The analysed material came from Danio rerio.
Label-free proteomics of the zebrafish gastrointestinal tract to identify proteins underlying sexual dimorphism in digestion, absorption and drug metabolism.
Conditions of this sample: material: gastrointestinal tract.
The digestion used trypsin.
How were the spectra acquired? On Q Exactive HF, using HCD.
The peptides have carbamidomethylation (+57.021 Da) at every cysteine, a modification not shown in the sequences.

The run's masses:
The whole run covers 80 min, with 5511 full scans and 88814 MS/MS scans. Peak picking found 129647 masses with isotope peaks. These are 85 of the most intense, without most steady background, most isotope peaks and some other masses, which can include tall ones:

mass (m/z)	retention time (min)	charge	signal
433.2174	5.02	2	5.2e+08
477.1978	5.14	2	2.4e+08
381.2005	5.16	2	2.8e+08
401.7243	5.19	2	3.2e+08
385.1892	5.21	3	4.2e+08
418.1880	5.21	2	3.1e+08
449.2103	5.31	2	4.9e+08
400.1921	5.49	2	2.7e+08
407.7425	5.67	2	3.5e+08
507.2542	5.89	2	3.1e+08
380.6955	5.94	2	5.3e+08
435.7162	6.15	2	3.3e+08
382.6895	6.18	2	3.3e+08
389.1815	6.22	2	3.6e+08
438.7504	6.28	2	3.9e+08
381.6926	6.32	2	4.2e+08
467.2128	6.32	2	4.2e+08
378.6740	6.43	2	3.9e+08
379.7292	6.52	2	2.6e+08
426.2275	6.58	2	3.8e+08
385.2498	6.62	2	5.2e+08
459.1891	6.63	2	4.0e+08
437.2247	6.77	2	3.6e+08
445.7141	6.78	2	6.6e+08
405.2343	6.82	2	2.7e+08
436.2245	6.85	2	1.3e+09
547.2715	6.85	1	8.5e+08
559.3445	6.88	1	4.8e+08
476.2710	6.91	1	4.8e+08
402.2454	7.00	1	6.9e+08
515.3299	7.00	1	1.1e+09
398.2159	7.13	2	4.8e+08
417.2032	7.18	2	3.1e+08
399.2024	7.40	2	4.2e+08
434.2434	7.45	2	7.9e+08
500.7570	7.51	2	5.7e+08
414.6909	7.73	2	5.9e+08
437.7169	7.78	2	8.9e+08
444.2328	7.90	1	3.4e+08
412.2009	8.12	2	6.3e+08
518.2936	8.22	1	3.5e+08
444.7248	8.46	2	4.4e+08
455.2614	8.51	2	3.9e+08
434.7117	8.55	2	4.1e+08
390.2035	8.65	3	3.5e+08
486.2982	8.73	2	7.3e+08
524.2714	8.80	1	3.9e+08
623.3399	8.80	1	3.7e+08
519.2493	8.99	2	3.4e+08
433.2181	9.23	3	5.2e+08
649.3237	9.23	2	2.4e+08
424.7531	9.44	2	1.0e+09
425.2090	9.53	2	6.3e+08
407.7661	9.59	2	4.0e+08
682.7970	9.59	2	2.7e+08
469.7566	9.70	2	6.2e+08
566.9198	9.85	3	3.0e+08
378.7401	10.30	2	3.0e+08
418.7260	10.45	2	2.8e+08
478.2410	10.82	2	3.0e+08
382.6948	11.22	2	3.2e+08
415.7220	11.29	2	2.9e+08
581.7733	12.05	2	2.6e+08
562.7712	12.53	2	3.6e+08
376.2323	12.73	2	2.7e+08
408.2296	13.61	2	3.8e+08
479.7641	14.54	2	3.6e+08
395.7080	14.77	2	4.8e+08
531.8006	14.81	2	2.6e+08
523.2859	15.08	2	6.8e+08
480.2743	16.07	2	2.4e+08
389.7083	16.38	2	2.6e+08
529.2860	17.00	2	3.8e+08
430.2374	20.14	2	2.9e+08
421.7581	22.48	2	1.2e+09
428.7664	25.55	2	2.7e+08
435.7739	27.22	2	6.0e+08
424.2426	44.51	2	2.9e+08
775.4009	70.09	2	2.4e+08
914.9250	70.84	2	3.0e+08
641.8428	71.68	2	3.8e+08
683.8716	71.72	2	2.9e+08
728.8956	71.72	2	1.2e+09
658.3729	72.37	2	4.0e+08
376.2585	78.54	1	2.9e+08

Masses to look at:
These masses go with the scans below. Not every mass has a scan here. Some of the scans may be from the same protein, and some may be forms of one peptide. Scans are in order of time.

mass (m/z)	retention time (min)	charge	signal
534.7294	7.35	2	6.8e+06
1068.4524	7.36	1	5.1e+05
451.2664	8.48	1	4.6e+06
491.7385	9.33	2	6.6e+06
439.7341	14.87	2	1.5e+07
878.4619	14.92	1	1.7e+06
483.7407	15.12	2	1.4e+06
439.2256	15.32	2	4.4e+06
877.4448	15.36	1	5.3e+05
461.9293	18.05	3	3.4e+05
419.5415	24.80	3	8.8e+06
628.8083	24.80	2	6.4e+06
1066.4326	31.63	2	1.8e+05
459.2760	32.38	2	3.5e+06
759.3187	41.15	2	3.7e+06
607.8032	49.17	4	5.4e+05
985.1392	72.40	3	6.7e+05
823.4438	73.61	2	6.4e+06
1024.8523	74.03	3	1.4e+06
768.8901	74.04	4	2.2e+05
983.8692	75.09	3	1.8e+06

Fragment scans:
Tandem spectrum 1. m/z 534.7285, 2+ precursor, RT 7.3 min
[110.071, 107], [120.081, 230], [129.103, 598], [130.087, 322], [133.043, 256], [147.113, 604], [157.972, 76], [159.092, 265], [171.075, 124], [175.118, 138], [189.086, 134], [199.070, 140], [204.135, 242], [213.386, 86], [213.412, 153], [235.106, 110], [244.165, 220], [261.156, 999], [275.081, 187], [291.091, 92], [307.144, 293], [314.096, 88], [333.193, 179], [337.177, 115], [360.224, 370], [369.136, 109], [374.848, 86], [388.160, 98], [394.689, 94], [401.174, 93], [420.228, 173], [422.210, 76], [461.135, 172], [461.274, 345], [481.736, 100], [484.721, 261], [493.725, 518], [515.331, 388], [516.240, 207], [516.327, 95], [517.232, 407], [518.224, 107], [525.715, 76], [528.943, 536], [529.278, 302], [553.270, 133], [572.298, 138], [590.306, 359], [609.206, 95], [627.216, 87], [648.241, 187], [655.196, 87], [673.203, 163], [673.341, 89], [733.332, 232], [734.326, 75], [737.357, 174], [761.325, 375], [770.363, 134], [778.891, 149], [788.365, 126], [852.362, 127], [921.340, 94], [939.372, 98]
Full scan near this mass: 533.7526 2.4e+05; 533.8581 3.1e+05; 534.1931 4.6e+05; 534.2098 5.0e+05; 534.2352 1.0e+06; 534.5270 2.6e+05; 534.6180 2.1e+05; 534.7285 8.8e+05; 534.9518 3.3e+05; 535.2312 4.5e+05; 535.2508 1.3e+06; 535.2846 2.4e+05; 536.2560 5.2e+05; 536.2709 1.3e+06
Peak annotations:
147.113 y1 +K
204.135 y2 +G
261.156 y3 +G
360.224 y4 +V
461.274 y5 +T
590.306 y6 +E
737.357 y7 +M[Oxidation]
129.103 y1-H2O
130.087 y1-NH3
572.298 y6-H2O
199.070 b2-H2O
314.096 b3-H2O
461.135 b4-H2O
189.086 a2
Candidate: ESDM[Oxidation]ETVGGK, probability 0.99

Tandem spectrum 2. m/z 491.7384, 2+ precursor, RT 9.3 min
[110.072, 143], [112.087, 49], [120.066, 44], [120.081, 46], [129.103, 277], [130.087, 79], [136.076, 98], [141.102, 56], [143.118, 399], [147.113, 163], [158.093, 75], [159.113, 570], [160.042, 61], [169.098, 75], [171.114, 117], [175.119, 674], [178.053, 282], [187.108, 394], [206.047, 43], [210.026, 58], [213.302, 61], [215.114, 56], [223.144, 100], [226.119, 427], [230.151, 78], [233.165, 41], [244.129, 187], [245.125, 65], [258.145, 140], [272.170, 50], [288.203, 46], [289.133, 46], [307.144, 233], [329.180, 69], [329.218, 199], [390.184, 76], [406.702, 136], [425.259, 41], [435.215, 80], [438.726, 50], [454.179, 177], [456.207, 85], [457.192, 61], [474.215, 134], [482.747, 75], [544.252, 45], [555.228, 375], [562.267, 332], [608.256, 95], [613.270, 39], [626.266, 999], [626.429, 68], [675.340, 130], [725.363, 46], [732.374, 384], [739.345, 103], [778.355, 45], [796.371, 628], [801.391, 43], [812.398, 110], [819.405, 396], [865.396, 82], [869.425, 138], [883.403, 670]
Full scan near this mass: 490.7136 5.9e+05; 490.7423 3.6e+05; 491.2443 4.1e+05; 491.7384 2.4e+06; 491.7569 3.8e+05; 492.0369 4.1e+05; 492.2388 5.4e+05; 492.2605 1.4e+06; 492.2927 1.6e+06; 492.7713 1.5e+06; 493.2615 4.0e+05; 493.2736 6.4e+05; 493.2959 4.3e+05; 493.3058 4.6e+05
Peak annotations:
147.113 y1 +K
307.144 y2 +C
454.179 y3 +M[Oxidation]
555.228 y4 +T
626.266 y5 +A
739.345 y6 +I
796.371 y7 +G
883.403 y8 +S
187.108 b2 +VS
244.129 b3 +G
129.103 y1-H2O
130.087 y1-NH3
289.133 y2-H2O
390.184 y3-CH4SO
562.267 y5-CH4SO
608.256 y5-H2O
732.374 y7-CH4SO
778.355 y7-H2O
819.405 y8-CH4SO
865.396 y8-H2O
169.098 b2-H2O
226.119 b3-H2O
159.113 a2
143.118 int(GI-CO)
171.114 int(GI)
258.145 int(SGI)
329.180 int(SGIA)
Candidate: VSGIATM[Oxidation]CK, probability 0.99

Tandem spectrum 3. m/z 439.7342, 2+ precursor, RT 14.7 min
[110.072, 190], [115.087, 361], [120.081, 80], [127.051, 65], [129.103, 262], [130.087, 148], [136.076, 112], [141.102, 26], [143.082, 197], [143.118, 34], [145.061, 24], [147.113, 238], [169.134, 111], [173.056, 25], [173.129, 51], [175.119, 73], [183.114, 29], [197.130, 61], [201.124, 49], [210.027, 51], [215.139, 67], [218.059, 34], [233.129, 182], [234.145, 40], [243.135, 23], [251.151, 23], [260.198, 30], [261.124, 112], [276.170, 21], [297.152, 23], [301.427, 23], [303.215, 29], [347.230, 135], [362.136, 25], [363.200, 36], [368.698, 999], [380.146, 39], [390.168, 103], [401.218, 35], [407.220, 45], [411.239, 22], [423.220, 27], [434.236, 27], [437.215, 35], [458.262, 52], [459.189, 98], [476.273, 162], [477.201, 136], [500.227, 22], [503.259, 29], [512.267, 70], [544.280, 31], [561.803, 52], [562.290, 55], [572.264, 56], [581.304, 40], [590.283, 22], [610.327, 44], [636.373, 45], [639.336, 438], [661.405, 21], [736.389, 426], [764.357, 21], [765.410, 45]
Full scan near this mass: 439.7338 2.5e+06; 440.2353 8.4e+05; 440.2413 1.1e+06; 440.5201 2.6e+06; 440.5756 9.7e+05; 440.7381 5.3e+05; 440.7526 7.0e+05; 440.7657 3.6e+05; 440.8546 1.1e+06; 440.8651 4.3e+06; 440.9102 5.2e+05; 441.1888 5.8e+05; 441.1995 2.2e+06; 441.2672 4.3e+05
Peak annotations:
147.113 y1 +K
260.198 y2 +I
347.230 y3 +S
476.273 y4 +E
639.336 y5 +Y
736.389 y6 +P
368.698 y6++
143.082 b2 +AA
129.103 y1-H2O
130.087 y1-NH3
458.262 y4-H2O
115.087 a2
173.129 int(SI-CO)
183.114 int(SI-H2O)
201.124 int(SI)
233.129 int(PY-CO)
261.124 int(PY)
362.136 int(YES-H2O)
380.146 int(YES)
390.168 int(PYE)
477.201 int(PYES)
590.283 int(PYESI)
136.076 imm(Y)
Candidate: AAPYESIK, probability 0.99

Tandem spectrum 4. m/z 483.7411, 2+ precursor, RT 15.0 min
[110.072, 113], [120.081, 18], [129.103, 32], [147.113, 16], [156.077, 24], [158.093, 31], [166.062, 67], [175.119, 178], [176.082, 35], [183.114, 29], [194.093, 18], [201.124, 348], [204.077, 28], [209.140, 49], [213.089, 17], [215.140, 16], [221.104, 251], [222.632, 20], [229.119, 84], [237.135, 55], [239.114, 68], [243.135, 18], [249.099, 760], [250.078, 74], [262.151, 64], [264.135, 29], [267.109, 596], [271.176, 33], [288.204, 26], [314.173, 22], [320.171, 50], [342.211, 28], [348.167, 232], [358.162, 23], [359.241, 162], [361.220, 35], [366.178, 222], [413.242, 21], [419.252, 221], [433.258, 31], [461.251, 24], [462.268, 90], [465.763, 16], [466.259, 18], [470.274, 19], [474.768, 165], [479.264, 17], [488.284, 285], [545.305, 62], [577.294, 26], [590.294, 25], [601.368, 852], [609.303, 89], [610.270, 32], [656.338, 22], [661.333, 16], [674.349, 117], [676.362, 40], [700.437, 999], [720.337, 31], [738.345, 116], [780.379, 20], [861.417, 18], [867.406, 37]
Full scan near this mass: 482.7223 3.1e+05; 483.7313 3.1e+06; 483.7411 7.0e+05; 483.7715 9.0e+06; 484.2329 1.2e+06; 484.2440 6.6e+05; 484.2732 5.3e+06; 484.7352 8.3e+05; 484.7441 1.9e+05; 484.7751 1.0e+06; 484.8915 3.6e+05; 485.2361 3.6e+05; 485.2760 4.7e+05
Relative to scan 2, the neutral mass is about 15.99 Da lighter. Shared peaks include scan 2's y1. Shifted by that mass: scan 2's y5 to 610.270, y7 to 780.379, y8 to 867.406.
Peak annotations:
147.113 y1 +K
610.270 y5
780.379 y7 +GI
867.406 y8 +S
129.103 y1-H2O
Candidate: VSGIATMCK, probability 0.75
Probably mixed in: DLEM[Oxidation]TVSR, 2+, precursor 483.73. Ions: y1 175.119, b2 229.119, y2 262.151, b3 358.162, y3 361.220, y4 462.268, y5 609.303, y6 738.345

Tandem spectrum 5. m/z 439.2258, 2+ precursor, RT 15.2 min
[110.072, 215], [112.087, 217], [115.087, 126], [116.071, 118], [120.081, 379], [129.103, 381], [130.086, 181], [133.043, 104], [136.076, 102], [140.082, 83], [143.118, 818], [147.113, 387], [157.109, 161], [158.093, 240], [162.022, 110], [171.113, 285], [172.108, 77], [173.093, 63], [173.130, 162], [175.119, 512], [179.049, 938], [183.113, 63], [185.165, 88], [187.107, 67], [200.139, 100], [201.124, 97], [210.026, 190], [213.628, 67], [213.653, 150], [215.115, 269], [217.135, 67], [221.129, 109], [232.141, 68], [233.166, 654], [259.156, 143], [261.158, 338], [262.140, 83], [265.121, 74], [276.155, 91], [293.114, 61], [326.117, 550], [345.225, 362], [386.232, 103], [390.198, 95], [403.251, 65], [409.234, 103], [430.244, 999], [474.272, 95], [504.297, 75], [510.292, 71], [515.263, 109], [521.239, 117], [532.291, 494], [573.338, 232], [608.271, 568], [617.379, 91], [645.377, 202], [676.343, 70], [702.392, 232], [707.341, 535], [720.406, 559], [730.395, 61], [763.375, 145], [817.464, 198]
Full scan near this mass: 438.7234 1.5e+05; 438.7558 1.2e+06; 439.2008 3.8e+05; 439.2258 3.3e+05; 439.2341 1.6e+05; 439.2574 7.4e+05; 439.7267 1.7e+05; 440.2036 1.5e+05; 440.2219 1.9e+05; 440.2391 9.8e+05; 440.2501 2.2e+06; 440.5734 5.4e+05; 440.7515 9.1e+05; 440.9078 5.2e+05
Peak annotations:
147.113 y1 +K
261.158 y3 +GG
390.198 y4 +E
521.239 y5 +M
608.271 y6 +S
707.341 y7 +V
171.113 b2 +GI
129.103 y1-H2O
130.086 y1-NH3
187.107 y2-NH3
143.118 a2
Candidate: GIVSMEGGK, probability 0.99

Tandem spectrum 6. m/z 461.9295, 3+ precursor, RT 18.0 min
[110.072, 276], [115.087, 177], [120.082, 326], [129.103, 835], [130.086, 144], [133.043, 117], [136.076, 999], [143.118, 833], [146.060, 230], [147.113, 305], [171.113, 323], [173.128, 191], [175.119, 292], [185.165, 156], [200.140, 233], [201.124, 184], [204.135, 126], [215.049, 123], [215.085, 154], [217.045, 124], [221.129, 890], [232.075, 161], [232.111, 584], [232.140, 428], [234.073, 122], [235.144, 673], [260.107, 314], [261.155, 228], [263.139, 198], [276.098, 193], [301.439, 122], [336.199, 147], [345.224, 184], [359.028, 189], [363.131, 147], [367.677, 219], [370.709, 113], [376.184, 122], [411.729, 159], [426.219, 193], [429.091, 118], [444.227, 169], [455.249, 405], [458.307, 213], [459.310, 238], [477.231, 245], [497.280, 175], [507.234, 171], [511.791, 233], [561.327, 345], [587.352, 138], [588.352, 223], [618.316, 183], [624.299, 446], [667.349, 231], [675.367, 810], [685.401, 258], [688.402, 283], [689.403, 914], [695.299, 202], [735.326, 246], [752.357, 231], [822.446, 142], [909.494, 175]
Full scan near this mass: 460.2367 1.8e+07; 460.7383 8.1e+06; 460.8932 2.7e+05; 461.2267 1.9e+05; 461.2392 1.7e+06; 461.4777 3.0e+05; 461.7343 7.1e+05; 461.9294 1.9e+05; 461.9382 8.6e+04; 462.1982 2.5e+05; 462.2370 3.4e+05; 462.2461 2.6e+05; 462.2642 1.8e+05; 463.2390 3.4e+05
Peak annotations:
175.119 y1 +R
685.401 y6
411.729 y7++ +H
909.494 y8 +S
455.249 y8++
511.791 y9++ +I
561.327 y10++ +V
263.139 b2 +YV
497.280 y4-H2O
235.144 a2
110.072 imm(H)
136.076 imm(Y)
Candidate: YVVISHGLDKPR, probability 0.99

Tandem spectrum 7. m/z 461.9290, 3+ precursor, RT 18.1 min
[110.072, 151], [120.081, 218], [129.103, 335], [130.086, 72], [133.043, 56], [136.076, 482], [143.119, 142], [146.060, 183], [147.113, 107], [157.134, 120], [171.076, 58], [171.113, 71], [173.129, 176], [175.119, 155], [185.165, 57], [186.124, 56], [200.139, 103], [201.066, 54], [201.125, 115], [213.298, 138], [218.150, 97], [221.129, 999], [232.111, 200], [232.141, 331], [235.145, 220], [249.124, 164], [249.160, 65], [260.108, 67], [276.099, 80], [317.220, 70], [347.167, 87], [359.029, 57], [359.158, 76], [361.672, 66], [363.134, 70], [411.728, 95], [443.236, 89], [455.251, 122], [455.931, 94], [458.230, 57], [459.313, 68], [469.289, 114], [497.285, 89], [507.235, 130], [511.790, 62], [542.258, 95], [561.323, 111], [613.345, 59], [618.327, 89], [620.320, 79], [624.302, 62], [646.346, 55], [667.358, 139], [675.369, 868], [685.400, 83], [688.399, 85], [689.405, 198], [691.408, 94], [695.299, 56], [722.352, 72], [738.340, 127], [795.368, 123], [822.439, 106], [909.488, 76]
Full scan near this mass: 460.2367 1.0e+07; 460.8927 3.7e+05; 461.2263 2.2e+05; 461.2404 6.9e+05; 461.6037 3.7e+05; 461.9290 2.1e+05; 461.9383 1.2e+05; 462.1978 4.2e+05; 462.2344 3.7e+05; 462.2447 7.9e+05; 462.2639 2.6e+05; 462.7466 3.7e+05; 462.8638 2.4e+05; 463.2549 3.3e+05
The same precursor as scan 6 and at about the same time. Shared peaks include scan 6's y1, y6, y7++, y8, y8++, y9++ and y10++.
Peak annotations:
175.119 y1 +R
685.400 y6
411.728 y7++ +H
909.488 y8 +S
455.251 y8++
511.790 y9++ +I
561.323 y10++ +V
497.285 y4-H2O
235.145 a2
455.931 precursor-H2O+++
110.072 imm(H)
136.076 imm(Y)
Candidate: YVVISHGLDKPR, probability 0.99

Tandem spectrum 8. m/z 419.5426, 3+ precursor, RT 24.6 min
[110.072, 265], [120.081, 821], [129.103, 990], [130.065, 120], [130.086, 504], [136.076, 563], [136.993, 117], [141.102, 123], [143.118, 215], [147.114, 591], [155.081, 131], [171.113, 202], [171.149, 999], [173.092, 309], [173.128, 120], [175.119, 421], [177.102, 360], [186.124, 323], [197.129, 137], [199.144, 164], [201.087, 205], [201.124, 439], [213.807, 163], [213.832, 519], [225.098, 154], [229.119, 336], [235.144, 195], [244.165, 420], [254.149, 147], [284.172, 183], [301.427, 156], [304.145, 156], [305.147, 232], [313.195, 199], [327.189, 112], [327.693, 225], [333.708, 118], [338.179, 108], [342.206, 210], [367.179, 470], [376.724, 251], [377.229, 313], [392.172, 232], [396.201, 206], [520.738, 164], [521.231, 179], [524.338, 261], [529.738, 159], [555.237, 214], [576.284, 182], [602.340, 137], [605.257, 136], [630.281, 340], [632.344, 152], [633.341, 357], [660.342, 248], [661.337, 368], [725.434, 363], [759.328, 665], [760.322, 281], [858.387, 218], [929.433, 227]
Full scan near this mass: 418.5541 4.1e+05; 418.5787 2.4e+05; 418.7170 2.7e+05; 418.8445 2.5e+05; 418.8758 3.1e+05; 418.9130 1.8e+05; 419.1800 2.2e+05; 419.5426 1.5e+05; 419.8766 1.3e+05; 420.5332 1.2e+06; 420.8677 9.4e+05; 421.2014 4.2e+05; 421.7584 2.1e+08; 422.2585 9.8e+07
Peak annotations:
147.114 y1 +K
284.172 y2 +H
630.281 y4 +CW
759.328 y5 +E
858.387 y6 +V
929.433 y7 +A
529.738 y8++ +E
199.144 b2 +VV
129.103 y1-H2O
130.086 y1-NH3
520.738 y8-H2O++
521.231 y8-NH3++
171.149 a2
110.072 imm(H)
Candidate: VVEAVECWHK, probability 0.99

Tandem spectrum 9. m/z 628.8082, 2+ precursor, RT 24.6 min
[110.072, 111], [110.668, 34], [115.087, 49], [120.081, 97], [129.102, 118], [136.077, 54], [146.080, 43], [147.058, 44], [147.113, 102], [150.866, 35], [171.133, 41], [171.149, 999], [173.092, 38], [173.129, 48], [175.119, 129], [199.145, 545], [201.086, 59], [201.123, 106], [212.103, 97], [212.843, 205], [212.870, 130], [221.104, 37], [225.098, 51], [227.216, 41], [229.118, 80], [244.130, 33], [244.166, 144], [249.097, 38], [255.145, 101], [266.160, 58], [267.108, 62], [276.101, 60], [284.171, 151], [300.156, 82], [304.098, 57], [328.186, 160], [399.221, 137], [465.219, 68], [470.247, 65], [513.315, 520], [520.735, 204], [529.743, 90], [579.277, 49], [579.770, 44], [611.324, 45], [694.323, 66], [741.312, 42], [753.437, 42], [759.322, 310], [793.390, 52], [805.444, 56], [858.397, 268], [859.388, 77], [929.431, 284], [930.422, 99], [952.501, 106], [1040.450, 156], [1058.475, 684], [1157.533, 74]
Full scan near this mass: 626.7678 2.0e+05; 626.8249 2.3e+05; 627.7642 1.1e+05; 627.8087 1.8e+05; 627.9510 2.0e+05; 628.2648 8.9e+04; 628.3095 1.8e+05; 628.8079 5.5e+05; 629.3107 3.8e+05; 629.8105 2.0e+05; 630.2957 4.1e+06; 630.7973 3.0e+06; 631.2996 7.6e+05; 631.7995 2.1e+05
The same neutral mass as scan 8, at another charge and at about the same time. Recurring here: scan 8's b2, y1, y2, y5, y6, y7 and y8++.
Peak annotations:
147.113 y1 +K
284.171 y2 +H
470.247 y3 +W
759.322 y5 +EC
858.397 y6 +V
929.431 y7 +A
465.219 y7++
1058.475 y8 +E
529.743 y8++
1157.533 y9 +V
579.277 y9++
199.145 b2 +VV
328.186 b3 +E
399.221 b4 +A
129.102 y1-H2O
266.160 y2-H2O
741.312 y5-H2O
1040.450 y8-H2O
520.735 y8-H2O++
171.149 a2
173.092 int(EA-CO)
201.086 int(EA)
201.123 int(VE-CO)
229.118 int(VE)
300.156 int(VEA)
110.072 imm(H)
Candidate: VVEAVECWHK, probability 0.99

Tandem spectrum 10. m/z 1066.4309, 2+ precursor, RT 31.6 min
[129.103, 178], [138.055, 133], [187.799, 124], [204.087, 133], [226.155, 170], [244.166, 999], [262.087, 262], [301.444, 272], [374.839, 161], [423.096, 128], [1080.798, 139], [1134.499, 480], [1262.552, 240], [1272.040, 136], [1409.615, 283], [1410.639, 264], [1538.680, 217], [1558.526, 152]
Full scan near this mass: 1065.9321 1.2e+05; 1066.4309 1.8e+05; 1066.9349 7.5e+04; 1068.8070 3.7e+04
Peak annotations:
244.166 y2 +PK
1134.499 y9
1262.552 y10 +Q
1409.615 y11 +F
1538.680 y12 +E
262.087 b2 +TC
129.103 y1-H2O
226.155 y2-H2O
Candidate: TCDDTEFQCQNSQCIPK selected as M+1, probability 0.90

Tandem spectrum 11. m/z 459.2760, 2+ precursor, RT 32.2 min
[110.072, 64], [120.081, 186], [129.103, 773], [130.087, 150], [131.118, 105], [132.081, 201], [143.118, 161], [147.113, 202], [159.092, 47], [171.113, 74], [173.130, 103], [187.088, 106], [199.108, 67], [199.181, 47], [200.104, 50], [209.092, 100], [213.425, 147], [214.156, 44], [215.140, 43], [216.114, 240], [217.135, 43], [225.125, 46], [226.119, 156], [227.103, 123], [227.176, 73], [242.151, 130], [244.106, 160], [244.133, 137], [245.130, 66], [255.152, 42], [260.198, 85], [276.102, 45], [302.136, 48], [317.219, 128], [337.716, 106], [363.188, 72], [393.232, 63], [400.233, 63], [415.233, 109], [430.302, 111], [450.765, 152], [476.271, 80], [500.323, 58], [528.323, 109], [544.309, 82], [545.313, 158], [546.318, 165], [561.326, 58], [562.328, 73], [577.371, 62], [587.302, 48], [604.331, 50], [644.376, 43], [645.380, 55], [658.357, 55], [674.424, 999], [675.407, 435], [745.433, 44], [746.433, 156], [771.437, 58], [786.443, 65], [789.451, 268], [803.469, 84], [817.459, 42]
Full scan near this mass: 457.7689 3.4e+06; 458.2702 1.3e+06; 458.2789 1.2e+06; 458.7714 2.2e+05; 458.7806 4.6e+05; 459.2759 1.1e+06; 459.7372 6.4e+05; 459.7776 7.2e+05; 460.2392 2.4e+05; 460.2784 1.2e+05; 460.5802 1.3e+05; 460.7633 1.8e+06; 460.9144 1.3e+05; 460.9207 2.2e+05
Peak annotations:
147.113 y1 +K
260.198 y2 +L
317.219 y3 +G
430.302 y4 +L
577.371 y5 +F
674.424 y6 +P
337.716 y6++
789.451 y7 +D
244.133 b2 +KD
658.357 b6
771.437 b7 +L
129.103 y1-H2O
130.087 y1-NH3
226.119 b2-H2O
227.103 b2-NH3
450.765 precursor-NH3++
415.233 int(PFLG)
120.081 imm(F)
Candidate: KDPFLGLK, probability 0.99

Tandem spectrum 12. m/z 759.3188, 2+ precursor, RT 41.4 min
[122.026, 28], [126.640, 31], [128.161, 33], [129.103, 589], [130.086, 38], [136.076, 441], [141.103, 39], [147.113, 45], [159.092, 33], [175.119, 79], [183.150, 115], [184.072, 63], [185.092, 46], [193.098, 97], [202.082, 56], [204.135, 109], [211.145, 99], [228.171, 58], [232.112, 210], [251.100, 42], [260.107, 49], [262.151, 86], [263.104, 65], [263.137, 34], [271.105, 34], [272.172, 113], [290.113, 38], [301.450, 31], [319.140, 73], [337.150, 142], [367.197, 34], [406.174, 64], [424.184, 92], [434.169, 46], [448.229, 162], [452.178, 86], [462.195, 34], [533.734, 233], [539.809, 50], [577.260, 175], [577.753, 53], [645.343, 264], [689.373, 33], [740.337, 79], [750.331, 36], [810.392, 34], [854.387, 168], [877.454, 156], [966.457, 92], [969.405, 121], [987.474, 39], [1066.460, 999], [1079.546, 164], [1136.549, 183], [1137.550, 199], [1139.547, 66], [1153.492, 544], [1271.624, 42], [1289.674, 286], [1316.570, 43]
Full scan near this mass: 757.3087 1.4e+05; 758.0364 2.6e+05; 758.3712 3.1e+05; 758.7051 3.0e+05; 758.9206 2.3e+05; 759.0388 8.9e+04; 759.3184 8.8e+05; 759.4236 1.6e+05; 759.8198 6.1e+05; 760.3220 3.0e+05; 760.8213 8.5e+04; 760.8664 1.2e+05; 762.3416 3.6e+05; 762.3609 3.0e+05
Peak annotations:
175.119 y1 +R
262.151 y2 +S
448.229 y3 +W
740.337 y5 +YE
854.387 y6 +N
969.405 y7 +D
1066.460 y8 +P
533.734 y8++
1153.492 y9 +S
202.082 b3 +GSG
452.178 b5 +YS
184.072 b3-H2O
434.169 b5-H2O
424.184 a5
185.092 int(SP)
251.100 int(YS)
136.076 imm(Y)
159.092 imm(W)
Candidate: GSGYSPDNYEWSR, probability 0.99

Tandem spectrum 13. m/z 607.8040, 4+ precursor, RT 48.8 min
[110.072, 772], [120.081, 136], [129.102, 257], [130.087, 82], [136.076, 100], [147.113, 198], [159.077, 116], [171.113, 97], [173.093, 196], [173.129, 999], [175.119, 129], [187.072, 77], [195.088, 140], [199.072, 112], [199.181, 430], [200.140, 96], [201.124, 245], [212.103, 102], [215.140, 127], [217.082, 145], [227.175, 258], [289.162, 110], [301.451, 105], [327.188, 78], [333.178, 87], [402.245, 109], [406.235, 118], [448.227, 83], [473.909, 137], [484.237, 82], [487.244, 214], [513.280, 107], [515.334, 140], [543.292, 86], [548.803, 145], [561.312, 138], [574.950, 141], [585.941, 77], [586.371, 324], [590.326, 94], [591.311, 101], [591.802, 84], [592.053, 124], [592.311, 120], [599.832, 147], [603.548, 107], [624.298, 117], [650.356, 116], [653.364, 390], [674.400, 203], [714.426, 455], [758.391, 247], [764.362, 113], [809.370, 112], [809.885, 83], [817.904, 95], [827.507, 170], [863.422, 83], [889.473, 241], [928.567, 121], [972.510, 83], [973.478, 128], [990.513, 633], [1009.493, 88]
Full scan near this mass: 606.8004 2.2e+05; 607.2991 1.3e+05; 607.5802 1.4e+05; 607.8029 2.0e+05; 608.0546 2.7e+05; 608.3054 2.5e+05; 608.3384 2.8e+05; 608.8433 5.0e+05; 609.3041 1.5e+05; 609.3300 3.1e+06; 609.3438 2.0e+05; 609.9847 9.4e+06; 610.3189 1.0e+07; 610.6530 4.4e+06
Peak annotations:
147.113 y1 +K
333.178 y3 +GE
1009.493 y9
809.370 y15++
195.088 b2 +HG
448.227 b5 +PVG
561.312 b6 +L
674.400 b7 +I
406.235 b8++ +H
513.280 b10++ +VD
548.803 b11++ +A
473.909 b14+++ +HAD
574.950 b17+++ +TSD
129.102 y1-H2O
130.087 y1-NH3
591.802 precursor-CH4SO++++
603.548 precursor-NH3++++
110.072 imm(H)
592.053 precursor-CH4SO++++ iso1
Candidate: HGPVGLIHVDAHADTSDM[Oxidation]ILGEK, probability 0.99
Probably mixed in: ASETLQAIINR, 2+, precursor 608.34. Ions: b2 159.077, y1 175.119, y2 289.162, y3 402.245, y4 515.334, y5 586.371, y6 714.426, y7 827.507

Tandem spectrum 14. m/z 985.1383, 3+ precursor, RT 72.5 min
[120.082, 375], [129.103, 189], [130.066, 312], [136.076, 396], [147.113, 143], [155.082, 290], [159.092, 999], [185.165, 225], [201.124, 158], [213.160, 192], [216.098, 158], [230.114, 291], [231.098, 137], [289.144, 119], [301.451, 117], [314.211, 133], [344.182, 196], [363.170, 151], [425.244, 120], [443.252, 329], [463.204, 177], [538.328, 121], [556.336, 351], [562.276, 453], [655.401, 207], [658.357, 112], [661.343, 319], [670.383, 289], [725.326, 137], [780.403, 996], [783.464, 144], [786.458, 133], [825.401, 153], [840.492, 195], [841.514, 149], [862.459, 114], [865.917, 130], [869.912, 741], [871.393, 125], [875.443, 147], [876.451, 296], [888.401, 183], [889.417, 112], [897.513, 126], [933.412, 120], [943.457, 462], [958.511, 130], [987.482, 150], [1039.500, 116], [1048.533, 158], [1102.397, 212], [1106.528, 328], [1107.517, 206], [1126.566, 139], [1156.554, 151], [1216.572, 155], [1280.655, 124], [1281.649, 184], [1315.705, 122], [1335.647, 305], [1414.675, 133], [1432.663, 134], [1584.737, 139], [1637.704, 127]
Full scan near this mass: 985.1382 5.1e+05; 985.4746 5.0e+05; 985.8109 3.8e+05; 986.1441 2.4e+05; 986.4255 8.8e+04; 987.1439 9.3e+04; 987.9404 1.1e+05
Peak annotations:
780.403 y7
943.457 y8 +Y
1106.528 y9 +Y
1335.647 y11 +TQ
213.160 b2 +LV
314.211 b3 +T
443.252 b4 +E
556.336 b5 +I
655.401 b6 +V
783.464 b7 +Q
897.513 b8 +N
201.124 y2-H2O
1216.572 y10-H2O
425.244 b4-H2O
538.328 b5-H2O
1414.675 b13-H2O
185.165 a2
230.114 int(TQ)
231.098 int(TE)
344.182 int(TEI)
463.204 int(PNNH)
562.276 int(PNNHV)
661.343 int(PNNHVV)
120.082 imm(F)
136.076 imm(Y)
159.092 imm(W)
Candidate: LVTEIVQNGDDFTWTQYYPNNHVVT, probability 0.90

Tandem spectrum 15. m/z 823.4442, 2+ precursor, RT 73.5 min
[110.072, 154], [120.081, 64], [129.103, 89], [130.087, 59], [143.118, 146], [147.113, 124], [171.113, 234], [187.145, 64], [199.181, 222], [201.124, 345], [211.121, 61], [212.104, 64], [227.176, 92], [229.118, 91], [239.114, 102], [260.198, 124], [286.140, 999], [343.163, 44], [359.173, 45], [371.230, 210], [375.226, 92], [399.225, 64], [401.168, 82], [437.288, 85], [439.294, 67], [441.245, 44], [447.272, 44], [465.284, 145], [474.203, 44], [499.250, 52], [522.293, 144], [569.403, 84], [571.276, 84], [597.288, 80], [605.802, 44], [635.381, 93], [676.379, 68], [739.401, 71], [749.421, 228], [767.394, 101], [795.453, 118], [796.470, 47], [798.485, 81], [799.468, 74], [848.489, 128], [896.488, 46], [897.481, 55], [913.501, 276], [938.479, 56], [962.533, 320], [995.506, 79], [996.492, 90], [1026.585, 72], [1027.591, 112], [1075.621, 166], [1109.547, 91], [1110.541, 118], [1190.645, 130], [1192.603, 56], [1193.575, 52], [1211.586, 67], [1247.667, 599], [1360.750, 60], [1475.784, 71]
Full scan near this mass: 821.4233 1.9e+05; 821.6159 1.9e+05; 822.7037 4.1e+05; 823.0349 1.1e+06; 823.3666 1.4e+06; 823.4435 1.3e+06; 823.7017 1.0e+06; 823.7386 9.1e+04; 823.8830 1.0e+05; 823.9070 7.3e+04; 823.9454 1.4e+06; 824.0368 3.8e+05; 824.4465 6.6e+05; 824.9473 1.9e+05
Peak annotations:
147.113 y1 +K
260.198 y2 +L
375.226 y3 +D
522.293 y4 +F
635.381 y5 +L
749.421 y6 +N
848.489 y7 +V
962.533 y8 +N
1075.621 y9 +I
1190.645 y10 +D
1247.667 y11 +G
1360.750 y12 +I
1475.784 y13 +D
171.113 b2 +VA
286.140 b3 +D
399.225 b4 +I
571.276 b6 +GD
129.103 y1-H2O
130.087 y1-NH3
143.118 a2
371.230 a4
201.124 int(DI-CO)
229.118 int(DI)
343.163 int(DIN)
401.168 int(DIGD)
441.245 int(INVN)
120.081 imm(F)
Candidate: VADIGDINVNLFDLK, probability 0.99

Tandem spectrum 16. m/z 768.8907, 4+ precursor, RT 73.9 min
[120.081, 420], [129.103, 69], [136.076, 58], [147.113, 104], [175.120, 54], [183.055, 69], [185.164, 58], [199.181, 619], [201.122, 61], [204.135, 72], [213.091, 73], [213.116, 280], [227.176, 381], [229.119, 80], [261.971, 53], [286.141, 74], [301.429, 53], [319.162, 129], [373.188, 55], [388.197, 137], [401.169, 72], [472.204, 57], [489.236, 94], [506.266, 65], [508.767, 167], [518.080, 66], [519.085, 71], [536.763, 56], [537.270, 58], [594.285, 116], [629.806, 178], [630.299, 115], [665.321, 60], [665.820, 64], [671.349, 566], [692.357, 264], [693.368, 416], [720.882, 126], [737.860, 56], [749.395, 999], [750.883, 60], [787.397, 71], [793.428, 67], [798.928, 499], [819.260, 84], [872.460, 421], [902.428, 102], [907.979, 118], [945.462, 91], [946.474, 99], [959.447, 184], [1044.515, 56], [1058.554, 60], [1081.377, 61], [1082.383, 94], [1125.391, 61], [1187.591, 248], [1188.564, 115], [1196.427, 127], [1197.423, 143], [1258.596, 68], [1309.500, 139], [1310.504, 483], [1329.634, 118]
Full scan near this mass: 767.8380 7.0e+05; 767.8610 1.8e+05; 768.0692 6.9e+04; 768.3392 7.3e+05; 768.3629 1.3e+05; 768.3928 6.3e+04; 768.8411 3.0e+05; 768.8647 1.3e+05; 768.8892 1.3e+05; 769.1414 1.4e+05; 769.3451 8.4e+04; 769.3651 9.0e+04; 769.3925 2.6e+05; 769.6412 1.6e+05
Peak annotations:
175.120 y1 +R
508.767 y10++
671.349 y13++ +PID
720.882 y14++ +V
749.395 y15++ +G
798.928 y16++ +V
872.460 y17++ +F
907.979 y18++ +A
787.397 b7
902.428 b8 +D
959.447 b9 +G
1258.596 b12 +LDA
1329.634 b13 +A
286.141 int(DGL)
373.188 int(PFQ)
401.169 int(DGLD)
120.081 imm(F)
Candidate: LPFQETADGLDAAFVGVPIDTGTSNRPGAR, probability 0.90

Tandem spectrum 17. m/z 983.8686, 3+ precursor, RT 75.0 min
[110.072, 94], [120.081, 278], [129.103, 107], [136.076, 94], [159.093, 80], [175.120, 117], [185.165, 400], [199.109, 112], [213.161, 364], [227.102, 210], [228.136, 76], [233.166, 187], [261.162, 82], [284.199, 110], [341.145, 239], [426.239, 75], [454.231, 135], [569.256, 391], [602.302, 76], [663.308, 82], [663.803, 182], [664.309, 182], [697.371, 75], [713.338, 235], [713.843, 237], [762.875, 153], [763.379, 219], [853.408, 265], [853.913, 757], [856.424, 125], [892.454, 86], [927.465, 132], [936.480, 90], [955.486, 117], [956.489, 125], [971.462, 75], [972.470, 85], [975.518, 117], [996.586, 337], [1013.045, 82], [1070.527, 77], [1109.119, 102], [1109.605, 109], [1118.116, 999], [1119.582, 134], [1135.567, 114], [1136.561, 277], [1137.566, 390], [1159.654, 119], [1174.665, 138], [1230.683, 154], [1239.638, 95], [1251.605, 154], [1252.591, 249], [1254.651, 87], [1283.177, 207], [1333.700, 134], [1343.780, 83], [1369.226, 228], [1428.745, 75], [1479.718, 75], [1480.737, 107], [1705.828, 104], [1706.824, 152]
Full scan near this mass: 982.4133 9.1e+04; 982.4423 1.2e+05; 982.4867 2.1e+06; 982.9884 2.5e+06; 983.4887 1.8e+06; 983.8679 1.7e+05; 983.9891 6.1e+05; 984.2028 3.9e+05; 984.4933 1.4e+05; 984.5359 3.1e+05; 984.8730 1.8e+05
Peak annotations:
175.120 y1 +R
996.586 y9
1159.654 y10 +Y
1230.683 y11 +A
1343.780 y12 +I
1013.045 y19++
1118.116 y21++ +PL
1174.665 y22++ +I
1283.177 y24++ +GC
1333.700 y25++ +T
1369.226 y26++ +A
213.161 b2 +IV
284.199 b3 +A
602.302 b6 +TGC
1109.119 y21-H2O++
1109.605 y21-NH3++
697.371 b7-H2O
185.165 a2
228.136 int(LGG)
110.072 imm(H)
136.076 imm(Y)
Candidate: IVATGCIPLTLGGDHTIAYPILQAVAER, probability 0.90

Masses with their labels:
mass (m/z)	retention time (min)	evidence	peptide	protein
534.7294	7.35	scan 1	ESDM[Oxidation]ETVGGK	fabp6
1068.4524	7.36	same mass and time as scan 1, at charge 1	ESDM[Oxidation]ETVGGK	fabp6
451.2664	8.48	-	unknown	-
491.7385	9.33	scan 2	VSGIATM[Oxidation]CK	agmat
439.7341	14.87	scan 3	AAPYESIK	agmat
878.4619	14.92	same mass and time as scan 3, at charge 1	AAPYESIK	agmat
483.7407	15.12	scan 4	VSGIATMCK (uncertain)	agmat, if the peptide is right
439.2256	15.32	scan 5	GIVSMEGGK	fabp6
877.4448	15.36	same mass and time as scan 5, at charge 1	GIVSMEGGK	fabp6
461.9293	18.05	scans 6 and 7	YVVISHGLDKPR	lrp1ab
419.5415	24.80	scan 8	VVEAVECWHK	agmat
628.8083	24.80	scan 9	VVEAVECWHK	agmat
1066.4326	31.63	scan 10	TCDDTEFQCQNSQCIPK selected as M+1	lrp1ab
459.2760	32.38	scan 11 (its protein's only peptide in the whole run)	KDPFLGLK	hacd3 (rests on one peptide)
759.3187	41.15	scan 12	GSGYSPDNYEWSR	agmat
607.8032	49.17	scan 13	HGPVGLIHVDAHADTSDM[Oxidation]ILGEK	agmat
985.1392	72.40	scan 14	LVTEIVQNGDDFTWTQYYPNNHVVT	fabp6
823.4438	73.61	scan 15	VADIGDINVNLFDLK	agmat
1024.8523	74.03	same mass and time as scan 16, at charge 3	LPFQETADGLDAAFVGVPIDTGTSNRPGAR	agmat
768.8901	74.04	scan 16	LPFQETADGLDAAFVGVPIDTGTSNRPGAR	agmat
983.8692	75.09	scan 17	IVATGCIPLTLGGDHTIAYPILQAVAER	agmat

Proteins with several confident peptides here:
- Scans 1, 5 and 14: 3 peptides of Gastrotropin (fabp6, Q6IMW5). These scans cover residues 37-61, 69-78 and 82-90 of its 131 residues.
- Scans 2, 3, 8, 9, 12, 13, 15, 16 and 17: 8 peptides of Agmatinase, mitochondrial (agmat, Q08C97). These scans cover residues 67-105, 127-149, 162-212, 240-252 and 258-267 of its 366 residues. Scan 4 may belong here too.
- Scans 6, 7 and 10: 2 peptides of Low-density lipoprotein receptor-related protein 1 isoform X1 (lrp1ab, A0A8M9PTJ2). These scans cover residues 2003-2014 and 2821-2837 of its 4562 residues.